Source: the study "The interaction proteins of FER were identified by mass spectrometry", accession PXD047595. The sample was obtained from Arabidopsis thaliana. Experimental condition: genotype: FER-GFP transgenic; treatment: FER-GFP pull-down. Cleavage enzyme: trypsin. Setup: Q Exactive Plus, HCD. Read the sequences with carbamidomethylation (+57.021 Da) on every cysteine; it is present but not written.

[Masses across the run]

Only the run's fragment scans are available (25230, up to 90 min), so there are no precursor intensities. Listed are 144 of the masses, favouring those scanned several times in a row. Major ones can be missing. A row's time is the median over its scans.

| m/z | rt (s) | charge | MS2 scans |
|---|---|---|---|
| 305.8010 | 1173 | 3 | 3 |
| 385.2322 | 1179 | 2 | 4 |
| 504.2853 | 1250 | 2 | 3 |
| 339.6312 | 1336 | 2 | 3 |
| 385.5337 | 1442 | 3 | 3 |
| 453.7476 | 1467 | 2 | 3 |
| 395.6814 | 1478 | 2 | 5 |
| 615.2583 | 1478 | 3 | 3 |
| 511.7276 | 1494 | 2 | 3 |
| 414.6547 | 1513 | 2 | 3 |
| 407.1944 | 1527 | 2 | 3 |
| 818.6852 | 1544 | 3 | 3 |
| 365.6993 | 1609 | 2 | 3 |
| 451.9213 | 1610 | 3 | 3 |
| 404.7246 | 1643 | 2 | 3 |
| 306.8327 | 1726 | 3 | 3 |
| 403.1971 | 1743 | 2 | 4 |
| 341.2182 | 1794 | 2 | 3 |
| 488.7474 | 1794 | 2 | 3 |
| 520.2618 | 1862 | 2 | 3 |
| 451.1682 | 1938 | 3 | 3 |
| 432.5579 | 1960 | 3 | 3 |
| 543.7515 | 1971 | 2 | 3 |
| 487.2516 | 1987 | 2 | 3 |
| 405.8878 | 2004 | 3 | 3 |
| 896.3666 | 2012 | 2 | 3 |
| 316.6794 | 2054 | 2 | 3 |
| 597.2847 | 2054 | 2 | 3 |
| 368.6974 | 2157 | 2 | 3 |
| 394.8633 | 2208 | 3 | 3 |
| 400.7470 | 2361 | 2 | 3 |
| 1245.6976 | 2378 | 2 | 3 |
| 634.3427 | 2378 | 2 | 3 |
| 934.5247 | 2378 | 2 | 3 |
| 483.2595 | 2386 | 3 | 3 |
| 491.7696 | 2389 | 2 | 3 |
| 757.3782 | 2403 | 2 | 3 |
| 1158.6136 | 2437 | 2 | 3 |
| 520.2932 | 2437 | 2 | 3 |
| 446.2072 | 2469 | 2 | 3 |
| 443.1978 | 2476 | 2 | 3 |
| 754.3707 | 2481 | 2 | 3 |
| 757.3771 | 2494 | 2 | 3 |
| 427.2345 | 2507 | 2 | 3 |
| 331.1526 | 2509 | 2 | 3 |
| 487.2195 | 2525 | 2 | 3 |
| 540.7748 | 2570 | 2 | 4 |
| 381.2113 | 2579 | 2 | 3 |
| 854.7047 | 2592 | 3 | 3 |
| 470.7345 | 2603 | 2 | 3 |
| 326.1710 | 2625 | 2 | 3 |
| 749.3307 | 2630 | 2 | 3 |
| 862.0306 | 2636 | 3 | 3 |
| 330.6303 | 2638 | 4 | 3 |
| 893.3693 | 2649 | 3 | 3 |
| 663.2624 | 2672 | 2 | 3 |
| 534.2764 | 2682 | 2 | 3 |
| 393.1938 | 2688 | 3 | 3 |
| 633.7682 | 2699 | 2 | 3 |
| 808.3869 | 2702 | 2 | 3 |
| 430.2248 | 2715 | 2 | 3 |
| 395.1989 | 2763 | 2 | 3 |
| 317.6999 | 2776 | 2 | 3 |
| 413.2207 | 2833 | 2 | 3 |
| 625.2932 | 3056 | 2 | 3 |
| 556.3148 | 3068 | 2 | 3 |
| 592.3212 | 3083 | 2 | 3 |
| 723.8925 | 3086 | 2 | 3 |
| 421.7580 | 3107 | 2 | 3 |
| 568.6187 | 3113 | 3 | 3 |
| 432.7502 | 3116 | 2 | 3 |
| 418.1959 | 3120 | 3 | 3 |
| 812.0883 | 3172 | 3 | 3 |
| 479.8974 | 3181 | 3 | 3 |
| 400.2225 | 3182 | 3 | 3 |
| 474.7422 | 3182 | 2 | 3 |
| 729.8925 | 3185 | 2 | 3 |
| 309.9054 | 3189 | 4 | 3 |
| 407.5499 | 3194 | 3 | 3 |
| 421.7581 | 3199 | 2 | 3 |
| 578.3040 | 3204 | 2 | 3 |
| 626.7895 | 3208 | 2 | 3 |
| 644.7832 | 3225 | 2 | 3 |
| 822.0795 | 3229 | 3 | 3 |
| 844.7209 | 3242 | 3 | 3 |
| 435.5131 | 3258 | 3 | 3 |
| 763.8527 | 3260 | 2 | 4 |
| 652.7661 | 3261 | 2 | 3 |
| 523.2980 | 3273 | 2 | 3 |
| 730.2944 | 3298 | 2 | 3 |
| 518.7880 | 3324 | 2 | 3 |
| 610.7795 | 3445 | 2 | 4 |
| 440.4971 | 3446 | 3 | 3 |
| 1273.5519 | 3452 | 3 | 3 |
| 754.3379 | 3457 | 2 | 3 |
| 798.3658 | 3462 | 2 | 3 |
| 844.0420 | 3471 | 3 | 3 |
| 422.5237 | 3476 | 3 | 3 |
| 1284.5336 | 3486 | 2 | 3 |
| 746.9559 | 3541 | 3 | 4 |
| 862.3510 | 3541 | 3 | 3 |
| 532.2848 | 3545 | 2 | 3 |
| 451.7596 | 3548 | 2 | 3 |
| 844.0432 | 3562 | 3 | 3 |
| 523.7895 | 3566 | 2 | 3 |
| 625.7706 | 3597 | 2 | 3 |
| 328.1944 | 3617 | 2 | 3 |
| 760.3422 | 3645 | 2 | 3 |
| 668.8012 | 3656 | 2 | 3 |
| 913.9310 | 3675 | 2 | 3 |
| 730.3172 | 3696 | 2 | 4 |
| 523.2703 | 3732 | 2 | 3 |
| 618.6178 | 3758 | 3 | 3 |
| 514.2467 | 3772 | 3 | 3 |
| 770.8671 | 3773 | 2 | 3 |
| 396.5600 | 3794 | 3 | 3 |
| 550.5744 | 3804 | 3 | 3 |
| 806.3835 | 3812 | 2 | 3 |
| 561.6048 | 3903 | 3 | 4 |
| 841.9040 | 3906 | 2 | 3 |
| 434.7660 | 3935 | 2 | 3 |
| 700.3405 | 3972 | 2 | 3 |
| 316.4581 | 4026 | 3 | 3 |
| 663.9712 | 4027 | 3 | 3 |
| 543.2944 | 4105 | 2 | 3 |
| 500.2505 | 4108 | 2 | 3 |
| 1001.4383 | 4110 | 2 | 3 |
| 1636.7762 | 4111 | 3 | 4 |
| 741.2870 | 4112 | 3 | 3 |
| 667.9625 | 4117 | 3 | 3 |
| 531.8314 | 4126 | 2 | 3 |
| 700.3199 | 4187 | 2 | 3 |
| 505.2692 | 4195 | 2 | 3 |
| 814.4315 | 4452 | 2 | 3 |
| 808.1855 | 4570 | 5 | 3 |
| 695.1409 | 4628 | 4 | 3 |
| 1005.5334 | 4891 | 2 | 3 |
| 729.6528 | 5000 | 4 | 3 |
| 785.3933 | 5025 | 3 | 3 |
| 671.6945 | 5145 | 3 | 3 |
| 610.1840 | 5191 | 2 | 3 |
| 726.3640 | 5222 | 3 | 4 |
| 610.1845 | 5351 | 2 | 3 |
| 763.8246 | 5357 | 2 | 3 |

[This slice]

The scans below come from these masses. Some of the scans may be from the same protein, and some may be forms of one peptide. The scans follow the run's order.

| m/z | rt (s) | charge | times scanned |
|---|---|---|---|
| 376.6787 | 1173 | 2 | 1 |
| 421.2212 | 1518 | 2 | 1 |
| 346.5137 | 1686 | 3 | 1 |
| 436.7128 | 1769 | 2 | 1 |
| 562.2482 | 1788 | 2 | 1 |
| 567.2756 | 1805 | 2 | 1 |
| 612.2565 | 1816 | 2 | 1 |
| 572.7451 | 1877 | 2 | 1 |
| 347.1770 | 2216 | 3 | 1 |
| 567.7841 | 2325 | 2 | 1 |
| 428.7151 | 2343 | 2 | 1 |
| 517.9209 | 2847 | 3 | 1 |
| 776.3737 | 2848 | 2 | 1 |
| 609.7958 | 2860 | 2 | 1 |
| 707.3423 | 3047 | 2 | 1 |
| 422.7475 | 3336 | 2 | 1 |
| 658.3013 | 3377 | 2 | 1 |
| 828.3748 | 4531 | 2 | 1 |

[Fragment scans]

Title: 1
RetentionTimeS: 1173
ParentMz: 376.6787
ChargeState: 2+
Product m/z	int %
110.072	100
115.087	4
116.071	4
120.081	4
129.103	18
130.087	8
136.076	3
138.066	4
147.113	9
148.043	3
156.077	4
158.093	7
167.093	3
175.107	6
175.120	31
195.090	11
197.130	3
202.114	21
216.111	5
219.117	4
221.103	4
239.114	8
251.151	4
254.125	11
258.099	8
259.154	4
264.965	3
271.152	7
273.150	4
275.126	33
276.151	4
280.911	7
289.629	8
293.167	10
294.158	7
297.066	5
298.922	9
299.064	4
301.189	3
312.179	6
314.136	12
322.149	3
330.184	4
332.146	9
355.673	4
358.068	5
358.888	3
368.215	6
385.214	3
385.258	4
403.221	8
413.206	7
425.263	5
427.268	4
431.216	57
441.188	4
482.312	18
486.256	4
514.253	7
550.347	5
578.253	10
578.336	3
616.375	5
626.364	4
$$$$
Plausible peptides: {"HHGVM(+15.99)VG": "very likely, 85%", "other": "long shot, 15%"}
Peak labels:
- y2, 175.107
- b2, 275.126
- b3, 332.146
- b4, 431.216
- b4^2, 216.111
- b5, 578.253
- b5^2, 289.629
- b3-H2O, 314.136
- b4-H2O, 413.206
- b5-CH4SO, 514.253
- a4, 403.221
- internal HG-CO, 167.093
- internal HG, 195.090
- internal HGV, 294.158
- imm H, 110.072

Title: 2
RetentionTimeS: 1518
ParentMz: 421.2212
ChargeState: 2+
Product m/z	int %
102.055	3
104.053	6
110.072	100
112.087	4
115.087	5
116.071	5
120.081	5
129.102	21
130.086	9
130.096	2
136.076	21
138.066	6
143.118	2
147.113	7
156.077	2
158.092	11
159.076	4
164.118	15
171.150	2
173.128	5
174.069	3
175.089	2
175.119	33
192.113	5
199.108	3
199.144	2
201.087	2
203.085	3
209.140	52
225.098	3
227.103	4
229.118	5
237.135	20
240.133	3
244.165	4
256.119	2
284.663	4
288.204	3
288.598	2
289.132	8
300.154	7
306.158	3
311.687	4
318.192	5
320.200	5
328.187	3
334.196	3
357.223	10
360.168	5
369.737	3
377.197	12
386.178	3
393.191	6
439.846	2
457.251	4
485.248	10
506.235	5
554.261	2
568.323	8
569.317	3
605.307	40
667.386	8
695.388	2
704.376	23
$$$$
Plausible peptides: {"HVVEAMR": "near certain, 99%"}
Peak labels:
- y1, 175.119
- y2, 306.158
- y3, 377.197
- y4, 506.235
- y5, 605.307
- y6, 704.376
- b2, 237.135
- y1-NH3, 158.092
- y2-NH3, 289.132
- y3-NH3, 360.168
- b3-H2O, 318.192
- a2, 209.140
- internal VV-CO, 171.150
- internal AM-CO, 175.089
- internal VV, 199.144
- internal EA, 201.087
- internal AM, 203.085
- internal VE, 229.118
- internal VEA, 300.154
- internal VVE, 328.187
- imm E, 102.055
- imm M, 104.053
- imm H, 110.072
- imm R-NH3, 112.087

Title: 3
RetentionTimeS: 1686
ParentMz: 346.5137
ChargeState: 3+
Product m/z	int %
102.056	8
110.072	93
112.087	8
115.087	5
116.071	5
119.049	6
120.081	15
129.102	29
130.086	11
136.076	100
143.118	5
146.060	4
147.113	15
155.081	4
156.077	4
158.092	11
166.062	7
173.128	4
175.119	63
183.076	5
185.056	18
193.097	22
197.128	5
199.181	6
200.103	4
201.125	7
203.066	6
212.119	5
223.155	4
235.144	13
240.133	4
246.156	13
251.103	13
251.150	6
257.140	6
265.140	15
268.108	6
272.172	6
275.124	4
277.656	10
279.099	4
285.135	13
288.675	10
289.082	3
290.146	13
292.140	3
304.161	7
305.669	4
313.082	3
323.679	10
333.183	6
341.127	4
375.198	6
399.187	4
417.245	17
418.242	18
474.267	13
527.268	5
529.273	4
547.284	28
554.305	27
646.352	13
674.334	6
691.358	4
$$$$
Plausible peptides: {"AQFHHLER": "near certain, 99%"}
Peak labels:
- y1, 175.119
- y2, 304.161
- y3, 417.245
- y4, 554.305
- y4^2, 277.656
- y5, 691.358
- b2, 200.103
- y1-NH3, 158.092
- y5-NH3, 674.334
- b2-NH3, 183.076
- imm E, 102.056
- imm H, 110.072
- imm R-NH3, 112.087
- imm F, 120.081

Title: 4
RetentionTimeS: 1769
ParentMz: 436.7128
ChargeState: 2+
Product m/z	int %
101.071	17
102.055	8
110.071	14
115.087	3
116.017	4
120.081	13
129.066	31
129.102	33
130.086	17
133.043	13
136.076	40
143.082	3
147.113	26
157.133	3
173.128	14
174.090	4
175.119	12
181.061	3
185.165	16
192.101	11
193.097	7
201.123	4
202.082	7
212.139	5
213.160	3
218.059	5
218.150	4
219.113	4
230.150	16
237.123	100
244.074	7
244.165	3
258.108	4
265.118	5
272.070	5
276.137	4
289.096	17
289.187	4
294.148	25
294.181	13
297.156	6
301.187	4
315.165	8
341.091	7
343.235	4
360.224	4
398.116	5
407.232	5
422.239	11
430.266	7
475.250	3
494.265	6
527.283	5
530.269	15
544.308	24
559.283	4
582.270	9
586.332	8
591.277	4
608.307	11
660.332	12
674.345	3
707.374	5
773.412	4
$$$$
Plausible peptides: {"TYNSIM(+15.99)K": "near certain, 99%"}
Peak labels:
- y1, 147.113
- y2, 294.148
- y3, 407.232
- y4, 494.265
- y5, 608.307
- b2, 265.118
- y1-H2O, 129.102
- y1-NH3, 130.086
- y2-CH4SO, 230.150
- y2-H2O, 276.137
- y3-CH4SO, 343.235
- y4-CH4SO, 430.266
- y5-CH4SO, 544.308
- y5-NH3, 591.277
- y6-CH4SO, 707.374
- a2, 237.123
- internal NSI-H2O, 297.156
- internal NSI, 315.165
- imm Y, 136.076

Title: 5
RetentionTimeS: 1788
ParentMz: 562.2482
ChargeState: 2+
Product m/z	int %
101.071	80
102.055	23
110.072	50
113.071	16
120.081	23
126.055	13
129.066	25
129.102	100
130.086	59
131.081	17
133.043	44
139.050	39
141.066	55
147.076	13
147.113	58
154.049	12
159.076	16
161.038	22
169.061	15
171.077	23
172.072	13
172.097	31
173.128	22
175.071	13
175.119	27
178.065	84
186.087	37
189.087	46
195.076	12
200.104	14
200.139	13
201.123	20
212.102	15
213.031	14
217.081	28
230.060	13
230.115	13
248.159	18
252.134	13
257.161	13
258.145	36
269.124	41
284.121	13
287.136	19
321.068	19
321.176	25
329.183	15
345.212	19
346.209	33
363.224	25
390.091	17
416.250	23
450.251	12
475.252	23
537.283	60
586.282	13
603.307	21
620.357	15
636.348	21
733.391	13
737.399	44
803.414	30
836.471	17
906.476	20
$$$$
Plausible peptides: {"CCSLQEAQK": "near certain, 99%"}
Peak labels:
- y1, 147.113
- y3, 346.209
- y4, 475.252
- y5, 603.307
- y7, 803.414
- b2, 321.068
- y1-H2O, 129.102
- y1-NH3, 130.086
- y2-H2O, 257.161
- y2-NH3, 258.145
- y3-NH3, 329.183
- y5-NH3, 586.282
- b3-H2O, 390.091
- a1, 133.043
- imm Q, 101.071
- imm E, 102.055

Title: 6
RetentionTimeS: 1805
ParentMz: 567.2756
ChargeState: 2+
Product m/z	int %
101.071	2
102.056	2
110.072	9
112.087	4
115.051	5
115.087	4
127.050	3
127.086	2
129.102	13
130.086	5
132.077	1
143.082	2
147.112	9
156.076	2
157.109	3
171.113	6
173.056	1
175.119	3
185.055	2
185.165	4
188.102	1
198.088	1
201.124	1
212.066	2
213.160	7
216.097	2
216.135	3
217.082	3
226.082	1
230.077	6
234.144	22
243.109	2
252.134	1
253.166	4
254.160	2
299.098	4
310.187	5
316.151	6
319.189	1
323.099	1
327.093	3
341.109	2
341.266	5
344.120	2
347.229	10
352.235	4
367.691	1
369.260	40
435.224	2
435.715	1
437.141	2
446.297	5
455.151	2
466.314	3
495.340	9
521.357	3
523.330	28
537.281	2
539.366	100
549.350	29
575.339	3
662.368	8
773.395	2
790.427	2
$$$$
Plausible peptides: {"GGDNQSEVISK": "near certain, 99%"}
Peak labels:
- y1, 147.112
- y2, 234.144
- y3, 347.229
- y4, 446.297
- y5, 575.339
- y6, 662.368
- y7, 790.427
- b2, 115.051
- b3, 230.077
- b4, 344.120
- y1-H2O, 129.102
- y1-NH3, 130.086
- y2-H2O, 216.135
- b3-H2O, 212.066
- b4-NH3, 327.093
- b5-NH3, 455.151
- internal SEV, 316.151
- imm Q, 101.071
- imm E, 102.056

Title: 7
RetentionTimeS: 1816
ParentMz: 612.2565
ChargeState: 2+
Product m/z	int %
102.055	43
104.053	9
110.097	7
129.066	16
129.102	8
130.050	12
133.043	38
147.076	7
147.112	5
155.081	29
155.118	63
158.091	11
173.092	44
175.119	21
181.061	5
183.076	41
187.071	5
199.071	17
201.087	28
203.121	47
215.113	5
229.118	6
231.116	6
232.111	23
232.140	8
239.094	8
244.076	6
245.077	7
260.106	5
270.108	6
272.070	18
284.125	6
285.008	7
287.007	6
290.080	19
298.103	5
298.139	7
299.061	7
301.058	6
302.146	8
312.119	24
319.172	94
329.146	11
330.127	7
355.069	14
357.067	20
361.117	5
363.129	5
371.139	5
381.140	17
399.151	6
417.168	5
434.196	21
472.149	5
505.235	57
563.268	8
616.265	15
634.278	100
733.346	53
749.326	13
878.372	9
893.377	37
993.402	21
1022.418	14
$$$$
Plausible peptides: {"EAECVEADSGR picked at isotope +1": "very likely, 90%"}
Peak labels:
- y1, 175.119
- y2, 232.140
- y3, 319.172
- y4, 434.196
- y5, 505.235
- y6, 634.278
- y7, 733.346
- y8, 893.377
- y9, 1022.418
- b2, 201.087
- b3, 330.127
- y1-NH3, 158.091
- y2-NH3, 215.113
- y3-NH3, 302.146
- y4-NH3, 417.168
- y6-H2O, 616.265
- b2-H2O, 183.076
- b3-H2O, 312.119
- b4-H2O, 472.149
- a1, 102.055
- a2, 173.092
- internal AD, 187.071
- internal VE, 229.118
- internal CV-CO, 232.111
- internal CV, 260.106
- internal EC-H2O, 272.070
- internal EC, 290.080
- internal AEC, 361.117
- imm C(cam), 133.043

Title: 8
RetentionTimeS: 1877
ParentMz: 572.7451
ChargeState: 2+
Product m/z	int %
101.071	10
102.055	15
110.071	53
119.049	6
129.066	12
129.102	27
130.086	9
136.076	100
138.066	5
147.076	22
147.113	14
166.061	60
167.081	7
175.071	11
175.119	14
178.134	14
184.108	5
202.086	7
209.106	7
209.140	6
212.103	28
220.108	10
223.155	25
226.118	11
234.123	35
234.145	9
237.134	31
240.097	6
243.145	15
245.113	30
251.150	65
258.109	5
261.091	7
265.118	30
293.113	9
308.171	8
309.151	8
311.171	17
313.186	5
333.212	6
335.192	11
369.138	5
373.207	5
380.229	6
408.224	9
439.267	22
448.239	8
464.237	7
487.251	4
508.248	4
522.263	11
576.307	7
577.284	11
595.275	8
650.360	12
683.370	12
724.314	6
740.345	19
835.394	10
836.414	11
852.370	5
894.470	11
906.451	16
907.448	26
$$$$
Plausible peptides: {"YEQEMETSK": "near certain, 98%"}
Peak labels:
- y1, 147.113
- y2, 234.145
- y3, 335.192
- y4, 464.237
- y5, 595.275
- y6, 724.314
- y7, 852.370
- b2, 293.113
- y1-H2O, 129.102
- y1-NH3, 130.086
- a2, 265.118
- imm Q, 101.071
- imm E, 102.055
- imm Y, 136.076

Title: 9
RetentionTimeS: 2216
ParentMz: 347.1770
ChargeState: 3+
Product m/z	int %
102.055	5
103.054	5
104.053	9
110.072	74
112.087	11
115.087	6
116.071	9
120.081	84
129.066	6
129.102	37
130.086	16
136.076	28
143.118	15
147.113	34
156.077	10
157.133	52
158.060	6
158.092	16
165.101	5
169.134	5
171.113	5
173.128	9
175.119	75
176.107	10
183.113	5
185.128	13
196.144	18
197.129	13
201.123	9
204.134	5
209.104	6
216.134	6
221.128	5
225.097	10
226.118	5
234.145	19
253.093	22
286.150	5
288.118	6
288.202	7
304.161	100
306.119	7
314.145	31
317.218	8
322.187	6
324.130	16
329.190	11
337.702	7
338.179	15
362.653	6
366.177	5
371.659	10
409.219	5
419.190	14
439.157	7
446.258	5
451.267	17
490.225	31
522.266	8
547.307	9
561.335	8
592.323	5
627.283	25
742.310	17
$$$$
Plausible peptides: {"LALDHADER": "near certain, 99%"}
Peak labels:
- y1, 175.119
- y2, 304.161
- y3, 419.190
- y4, 490.225
- y5, 627.283
- y5^2, 314.145
- y6, 742.310
- y6^2, 371.659
- b2, 185.128
- y1-NH3, 158.092
- y2-H2O, 286.150
- y6-H2O^2, 362.653
- a2, 157.133
- internal HA, 209.104
- internal DH-CO, 225.097
- internal DH, 253.093
- internal DHA, 324.130
- internal LDH, 366.177
- internal DHAD, 439.157
- imm E, 102.055
- imm H, 110.072
- imm R-NH3, 112.087

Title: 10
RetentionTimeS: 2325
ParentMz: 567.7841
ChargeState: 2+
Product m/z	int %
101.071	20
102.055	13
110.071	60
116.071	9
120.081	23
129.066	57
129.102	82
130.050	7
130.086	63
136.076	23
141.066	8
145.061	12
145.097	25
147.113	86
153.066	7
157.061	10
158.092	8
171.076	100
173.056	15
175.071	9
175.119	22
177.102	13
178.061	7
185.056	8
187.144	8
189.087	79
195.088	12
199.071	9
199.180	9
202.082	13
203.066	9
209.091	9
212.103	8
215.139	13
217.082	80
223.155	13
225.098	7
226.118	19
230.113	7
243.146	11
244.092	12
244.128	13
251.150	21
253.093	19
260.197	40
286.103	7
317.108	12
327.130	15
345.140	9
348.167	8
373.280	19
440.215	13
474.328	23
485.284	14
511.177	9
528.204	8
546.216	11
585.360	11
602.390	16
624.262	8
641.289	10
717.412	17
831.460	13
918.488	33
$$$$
Plausible peptides: {"TDSNDQTLIK": "near certain, 99%"}
Peak labels:
- y1, 147.113
- y2, 260.197
- y3, 373.280
- y4, 474.328
- y5, 602.390
- y6, 717.412
- y7, 831.460
- y8, 918.488
- b2, 217.082
- y1-H2O, 129.102
- y1-NH3, 130.086
- y5-NH3, 585.360
- b2-H2O, 199.071
- b3-H2O, 286.103
- a2, 189.087
- internal DSN, 317.108
- internal DQT-H2O, 327.130
- internal DQT, 345.140
- imm Q, 101.071

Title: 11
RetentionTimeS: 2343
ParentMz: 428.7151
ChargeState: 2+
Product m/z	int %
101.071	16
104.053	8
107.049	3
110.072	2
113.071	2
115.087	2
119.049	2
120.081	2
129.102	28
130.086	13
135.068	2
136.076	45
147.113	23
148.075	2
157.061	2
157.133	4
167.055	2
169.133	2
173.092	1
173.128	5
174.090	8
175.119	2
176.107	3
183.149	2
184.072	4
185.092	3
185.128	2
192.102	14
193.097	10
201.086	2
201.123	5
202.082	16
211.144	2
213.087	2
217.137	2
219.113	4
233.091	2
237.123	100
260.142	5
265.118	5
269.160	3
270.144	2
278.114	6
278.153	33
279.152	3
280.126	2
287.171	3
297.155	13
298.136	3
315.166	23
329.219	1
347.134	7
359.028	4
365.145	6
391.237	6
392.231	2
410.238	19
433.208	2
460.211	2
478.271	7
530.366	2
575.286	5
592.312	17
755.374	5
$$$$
Compared with scan 4, the neutral mass is about 16.00 Da lighter. Recurring here: scan 4's b2 and y1. Shifted by that mass: scan 4's y2 to 278.153, y3 to 391.237, y4 to 478.271, y5 to 592.312.
Plausible peptides: {"TYNSIMK": "near certain, 99%"}
Peak labels:
- y1, 147.113
- y2, 278.153
- y3, 391.237
- y4, 478.271
- y5, 592.312
- y6, 755.374
- b2, 265.118
- y1-H2O, 129.102
- y1-NH3, 130.086
- y2-H2O, 260.142
- y5-NH3, 575.286
- a2, 237.123
- internal SI-CO, 173.128
- internal NS-H2O, 184.072
- internal SI, 201.123
- internal NS, 202.082
- internal YN, 278.114
- internal NSI-H2O, 297.155
- internal NSI, 315.166
- internal YNS-H2O, 347.134
- internal YNS, 365.145
- imm M, 104.053
- imm Y, 136.076

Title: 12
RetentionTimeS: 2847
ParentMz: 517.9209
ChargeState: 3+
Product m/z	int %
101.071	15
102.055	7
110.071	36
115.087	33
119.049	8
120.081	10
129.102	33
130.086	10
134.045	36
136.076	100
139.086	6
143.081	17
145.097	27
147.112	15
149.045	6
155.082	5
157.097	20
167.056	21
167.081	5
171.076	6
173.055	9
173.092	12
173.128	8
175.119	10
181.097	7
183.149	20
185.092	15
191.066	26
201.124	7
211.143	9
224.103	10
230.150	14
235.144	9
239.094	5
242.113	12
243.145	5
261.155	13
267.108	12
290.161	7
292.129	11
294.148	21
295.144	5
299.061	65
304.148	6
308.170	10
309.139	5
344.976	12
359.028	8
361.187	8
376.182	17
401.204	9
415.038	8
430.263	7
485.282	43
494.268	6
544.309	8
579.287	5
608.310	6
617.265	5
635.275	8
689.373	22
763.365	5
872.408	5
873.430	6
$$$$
Against scan 4, this peptide measures about 679.33 Da heavier. Shared peaks include that scan's y1, y2, y4 and y5.
Plausible peptides: {"AAGIHETTYNSIM(+15.99)K": "very likely, 90%"}
Peak labels:
- y1, 147.112
- y2, 294.148
- y4, 494.268
- y5, 608.310
- b2, 143.081
- b6, 579.287
- y1-H2O, 129.102
- y1-NH3, 130.086
- y2-CH4SO, 230.150
- y4-CH4SO, 430.263
- y5-CH4SO, 544.309
- b8-H2O, 763.365
- a2, 115.087
- internal GIH, 308.170
- imm E, 102.055
- imm H, 110.071
- imm Y, 136.076

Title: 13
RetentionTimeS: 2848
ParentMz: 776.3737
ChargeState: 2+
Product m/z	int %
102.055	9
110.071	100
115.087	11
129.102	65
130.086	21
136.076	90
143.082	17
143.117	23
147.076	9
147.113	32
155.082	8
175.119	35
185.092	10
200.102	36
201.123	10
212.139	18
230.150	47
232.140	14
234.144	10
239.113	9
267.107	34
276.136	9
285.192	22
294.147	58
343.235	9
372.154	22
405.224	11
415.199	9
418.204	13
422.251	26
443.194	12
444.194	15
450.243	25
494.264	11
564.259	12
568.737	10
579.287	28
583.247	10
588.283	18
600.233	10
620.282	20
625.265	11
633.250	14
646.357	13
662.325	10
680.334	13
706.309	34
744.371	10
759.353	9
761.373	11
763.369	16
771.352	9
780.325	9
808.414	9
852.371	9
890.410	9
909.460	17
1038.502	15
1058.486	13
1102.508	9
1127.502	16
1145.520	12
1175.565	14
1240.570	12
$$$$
The same neutral mass as scan 12, in a different charge state and at about the same time. Recurring here: scan 12's b2, b6, y1, y2 and y4.
Plausible peptides: {"AAGIHETTYNSIM(+15.99)K": "near certain, 99%"}
Peak labels:
- y1, 147.113
- y2, 294.147
- y4, 494.264
- y9, 1102.508
- y10^2, 620.282
- b2, 143.082
- b3, 200.102
- b5, 450.243
- b6, 579.287
- b7, 680.334
- b10, 1058.486
- b11, 1145.520
- y1-H2O, 129.102
- y1-NH3, 130.086
- y2-CH4SO, 230.150
- y2-H2O, 276.136
- y3-CH4SO, 343.235
- y7-CH4SO, 808.414
- y8-CH4SO, 909.460
- y9-CH4SO, 1038.502
- y10-CH4SO, 1175.565
- y10-CH4SO^2, 588.283
- b7-H2O, 662.325
- b8-H2O, 763.369
- b11-H2O, 1127.502
- b11-H2O^2, 564.259
- a2, 115.087
- a5, 422.251
- precursor-CH4SO^2, 744.371
- internal SI, 201.123
- internal HE-CO, 239.113
- internal HE, 267.107
- imm E, 102.055
- imm H, 110.071
- imm Y, 136.076

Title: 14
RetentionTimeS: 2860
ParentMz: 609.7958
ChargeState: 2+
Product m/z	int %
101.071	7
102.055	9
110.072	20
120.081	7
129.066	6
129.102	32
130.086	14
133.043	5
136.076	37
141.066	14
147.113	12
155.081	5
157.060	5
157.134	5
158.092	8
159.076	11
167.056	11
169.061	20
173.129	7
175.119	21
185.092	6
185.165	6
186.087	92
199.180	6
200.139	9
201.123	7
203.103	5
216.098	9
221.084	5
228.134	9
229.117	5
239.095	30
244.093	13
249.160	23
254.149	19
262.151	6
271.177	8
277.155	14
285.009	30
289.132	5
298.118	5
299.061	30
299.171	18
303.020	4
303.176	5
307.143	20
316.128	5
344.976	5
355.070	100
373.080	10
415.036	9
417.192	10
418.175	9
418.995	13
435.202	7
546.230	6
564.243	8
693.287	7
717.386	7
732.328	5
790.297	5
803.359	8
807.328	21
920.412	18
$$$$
Plausible peptides: {"ANILNEEQCK": "near certain, 99%"}
Peak labels:
- y1, 147.113
- y2, 307.143
- y3, 435.202
- y4, 564.243
- y5, 693.287
- y6, 807.328
- y7, 920.412
- b2, 186.087
- b3, 299.171
- y1-H2O, 129.102
- y1-NH3, 130.086
- y2-H2O, 289.132
- y3-H2O, 417.192
- y3-NH3, 418.175
- y4-H2O, 546.230
- y6-NH3, 790.297
- b2-NH3, 169.061
- a2, 158.092
- a3, 271.177
- imm Q, 101.071
- imm E, 102.055
- imm C(cam), 133.043

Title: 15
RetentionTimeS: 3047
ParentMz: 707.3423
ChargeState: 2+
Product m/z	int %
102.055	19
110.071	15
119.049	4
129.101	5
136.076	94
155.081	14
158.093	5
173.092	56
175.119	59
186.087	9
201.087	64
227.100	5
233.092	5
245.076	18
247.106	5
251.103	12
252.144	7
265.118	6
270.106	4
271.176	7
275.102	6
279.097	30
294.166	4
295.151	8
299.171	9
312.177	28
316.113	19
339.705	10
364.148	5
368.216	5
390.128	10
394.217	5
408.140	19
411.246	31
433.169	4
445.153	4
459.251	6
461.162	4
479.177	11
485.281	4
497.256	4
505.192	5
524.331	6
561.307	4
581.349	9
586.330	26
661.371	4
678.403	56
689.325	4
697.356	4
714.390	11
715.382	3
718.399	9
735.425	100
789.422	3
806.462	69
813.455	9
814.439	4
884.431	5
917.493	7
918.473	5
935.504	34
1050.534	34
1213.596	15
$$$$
Plausible peptides: {"AEYDEAGPGIVHR": "near certain, 99%"}
Peak labels:
- y1, 175.119
- y2, 312.177
- y3, 411.246
- y4, 524.331
- y5, 581.349
- y6, 678.403
- y6^2, 339.705
- y7, 735.425
- y7^2, 368.216
- y8, 806.462
- y9, 935.504
- y10, 1050.534
- y11, 1213.596
- b2, 201.087
- b3, 364.148
- b4, 479.177
- y1-NH3, 158.093
- y2-H2O, 294.166
- y2-NH3, 295.151
- y3-NH3, 394.217
- y6-NH3, 661.371
- y7-NH3, 718.399
- y9-H2O, 917.493
- y9-NH3, 918.473
- y9-H2O^2, 459.251
- b4-H2O, 461.162
- a2, 173.092
- internal GP, 155.081
- internal DE, 245.076
- internal YD-CO, 251.103
- internal YD, 279.097
- internal DEA, 316.113
- internal EYD-H2O, 390.128
- internal EYD, 408.140
- imm E, 102.055
- imm H, 110.071
- imm Y, 136.076

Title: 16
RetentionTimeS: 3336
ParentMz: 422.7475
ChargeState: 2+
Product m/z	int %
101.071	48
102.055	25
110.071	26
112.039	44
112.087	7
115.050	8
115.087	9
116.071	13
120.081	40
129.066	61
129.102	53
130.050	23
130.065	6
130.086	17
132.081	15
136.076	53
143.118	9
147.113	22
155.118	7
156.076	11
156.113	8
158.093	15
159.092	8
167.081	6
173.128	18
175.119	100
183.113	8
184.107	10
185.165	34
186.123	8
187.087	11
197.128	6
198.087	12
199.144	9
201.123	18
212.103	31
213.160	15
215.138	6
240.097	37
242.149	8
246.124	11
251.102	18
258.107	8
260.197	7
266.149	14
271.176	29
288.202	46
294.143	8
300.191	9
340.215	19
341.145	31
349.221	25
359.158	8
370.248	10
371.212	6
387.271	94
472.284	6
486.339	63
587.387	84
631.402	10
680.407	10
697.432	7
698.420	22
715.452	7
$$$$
Plausible peptides: {"(+42.01)-SQTVVLR": "very likely, 90%", "(+42.01)-SQTVVIR": "long shot, 5%"}
The sequence fits with Ile and with Leu.
Peak labels for the first candidate:
- y1, 175.119
- y2, 288.202
- y3, 387.271
- y4, 486.339
- y5, 587.387
- y6, 715.452
- b1, 130.050
- b2, 258.107
- b3, 359.158
- y1-NH3, 158.093
- y2-NH3, 271.176
- y3-NH3, 370.248
- y6-H2O, 697.432
- y6-NH3, 698.420
- y6-H2O^2, 349.221
- b2-H2O, 240.097
- b3-H2O, 341.145
- a1, 102.055
- internal TV-CO, 173.128
- internal TV-H2O, 183.113
- internal VL-CO, 185.165
- internal VV, 199.144
- internal TV, 201.123
- internal VL, 213.160
- internal TVV, 300.191
- imm Q, 101.071
- imm R-NH3, 112.087

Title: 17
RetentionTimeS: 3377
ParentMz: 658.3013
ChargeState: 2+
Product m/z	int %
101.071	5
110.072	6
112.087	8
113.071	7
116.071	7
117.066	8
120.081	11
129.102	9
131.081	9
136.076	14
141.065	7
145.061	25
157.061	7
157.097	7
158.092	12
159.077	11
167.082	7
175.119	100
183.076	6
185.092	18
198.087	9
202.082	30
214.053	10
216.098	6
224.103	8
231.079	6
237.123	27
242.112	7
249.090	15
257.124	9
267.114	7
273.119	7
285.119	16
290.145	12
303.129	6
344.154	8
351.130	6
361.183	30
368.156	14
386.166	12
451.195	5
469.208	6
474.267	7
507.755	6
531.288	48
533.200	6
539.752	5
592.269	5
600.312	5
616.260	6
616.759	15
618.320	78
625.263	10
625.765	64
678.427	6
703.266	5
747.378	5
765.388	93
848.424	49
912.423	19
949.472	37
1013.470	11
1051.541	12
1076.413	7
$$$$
Plausible peptides: {"SGGTTM(+15.99)FSGIADR": "near certain, 99%"}
Peak labels:
- y1, 175.119
- y2, 290.145
- y3, 361.183
- y4, 474.267
- y5, 531.288
- y6, 618.320
- y7, 765.388
- y8, 912.423
- y9, 1013.470
- b2, 145.061
- b3, 202.082
- b4, 303.129
- y1-NH3, 158.092
- y2-NH3, 273.119
- y3-NH3, 344.154
- y6-H2O, 600.312
- y7-H2O, 747.378
- y8-CH4SO, 848.424
- y9-CH4SO, 949.472
- b4-H2O, 285.119
- b5-H2O, 386.166
- b6-H2O, 533.200
- a2, 117.066
- internal GT-CO, 131.081
- internal GT-H2O, 141.065
- internal GT, 159.077
- internal GGT-H2O, 198.087
- internal GGT, 216.098
- internal TM(+15.99)-H2O, 231.079
- internal TM(+15.99), 249.090
- imm R-NH3, 112.087
- imm F, 120.081

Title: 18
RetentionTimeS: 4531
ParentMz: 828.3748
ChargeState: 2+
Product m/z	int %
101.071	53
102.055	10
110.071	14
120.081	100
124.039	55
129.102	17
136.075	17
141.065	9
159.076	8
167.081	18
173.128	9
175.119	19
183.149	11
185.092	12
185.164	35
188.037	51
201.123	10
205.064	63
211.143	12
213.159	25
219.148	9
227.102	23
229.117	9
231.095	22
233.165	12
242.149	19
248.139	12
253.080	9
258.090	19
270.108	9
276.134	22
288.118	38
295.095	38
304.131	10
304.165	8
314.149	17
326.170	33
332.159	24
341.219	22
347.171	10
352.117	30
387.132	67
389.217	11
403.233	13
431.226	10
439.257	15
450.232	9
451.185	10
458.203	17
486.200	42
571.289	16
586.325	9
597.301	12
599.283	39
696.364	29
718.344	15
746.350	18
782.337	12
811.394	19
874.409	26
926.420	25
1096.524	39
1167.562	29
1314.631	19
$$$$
Plausible peptides: {"CPEVLFQPSFVGM(+15.99)E": "near certain, 99%"}
Peak labels:
- y2, 295.095
- y3, 352.117
- y4, 451.185
- y7, 782.337
- b2, 258.090
- b3, 387.132
- b4, 486.200
- b5, 599.283
- b6, 746.350
- b7, 874.409
- y2-CH4SO, 231.095
- y3-CH4SO, 288.118
- a4, 458.203
- a5, 571.289
- internal VGM(+15.99), 304.131
- internal FVG, 304.165
- internal PSF-H2O, 314.149
- internal PEV, 326.170
- internal PSF, 332.159
- internal LFQ, 389.217
- internal PSFV, 431.226
- internal PEVL, 439.257
- internal PEVLF, 586.325
- imm Q, 101.071
- imm E, 102.055
- imm F, 120.081

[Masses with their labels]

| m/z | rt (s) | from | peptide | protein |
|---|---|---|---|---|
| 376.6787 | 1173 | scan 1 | HHGVM(+15.99)VG | ACT8 (or a close relative) |
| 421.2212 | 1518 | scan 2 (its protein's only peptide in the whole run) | HVVEAMR | F24D7.19 (rests on one peptide) |
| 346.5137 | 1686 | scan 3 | AQFHHLER | VAD1 |
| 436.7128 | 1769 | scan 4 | TYNSIM(+15.99)K | ACT8 (or a close relative) |
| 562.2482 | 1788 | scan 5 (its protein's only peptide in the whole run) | CCSLQEAQK | UBP3 (or a close relative) (rests on one peptide) |
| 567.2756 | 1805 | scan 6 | GGDNQSEVISK | VAD1 |
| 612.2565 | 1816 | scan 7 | EAECVEADSGR picked at isotope +1 | - |
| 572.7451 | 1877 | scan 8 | YEQEMETSK | ACT8 (or a close relative) |
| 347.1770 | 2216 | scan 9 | LALDHADER | EMB1027 |
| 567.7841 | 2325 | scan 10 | TDSNDQTLIK | TIC214 |
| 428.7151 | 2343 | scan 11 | TYNSIMK | ACT8 (or a close relative) |
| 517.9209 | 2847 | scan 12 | AAGIHETTYNSIM(+15.99)K | ACT8 (or a close relative) |
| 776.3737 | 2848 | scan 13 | AAGIHETTYNSIM(+15.99)K | ACT8 (or a close relative) |
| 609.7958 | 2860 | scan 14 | ANILNEEQCK | LAP1 (or a close relative) |
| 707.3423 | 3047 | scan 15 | AEYDEAGPGIVHR | ACT8 (or a close relative) |
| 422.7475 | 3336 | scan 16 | (+42.01)-SQTVVLR | ATX1 |
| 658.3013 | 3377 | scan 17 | SGGTTM(+15.99)FSGIADR | ACT8 (or a close relative) |
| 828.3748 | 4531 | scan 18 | CPEVLFQPSFVGM(+15.99)E | ACT8 (or a close relative) |

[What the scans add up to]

- Scans 1, 4, 8, 11, 12, 13, 15, 17 and 18: 7 peptides of Actin-8 (ACT8, Q96293). These scans cover residues 42-48, 225-233, 259-286, 302-314 and 362-374 of its 377 residues. Each could also come from a close relative.
- Scans 3 and 6: 2 peptides of Protein VASCULAR ASSOCIATED DEATH 1, chloroplastic (VAD1, F4HVW5). These scans cover residues 58-68 and 584-591 of its 598 residues.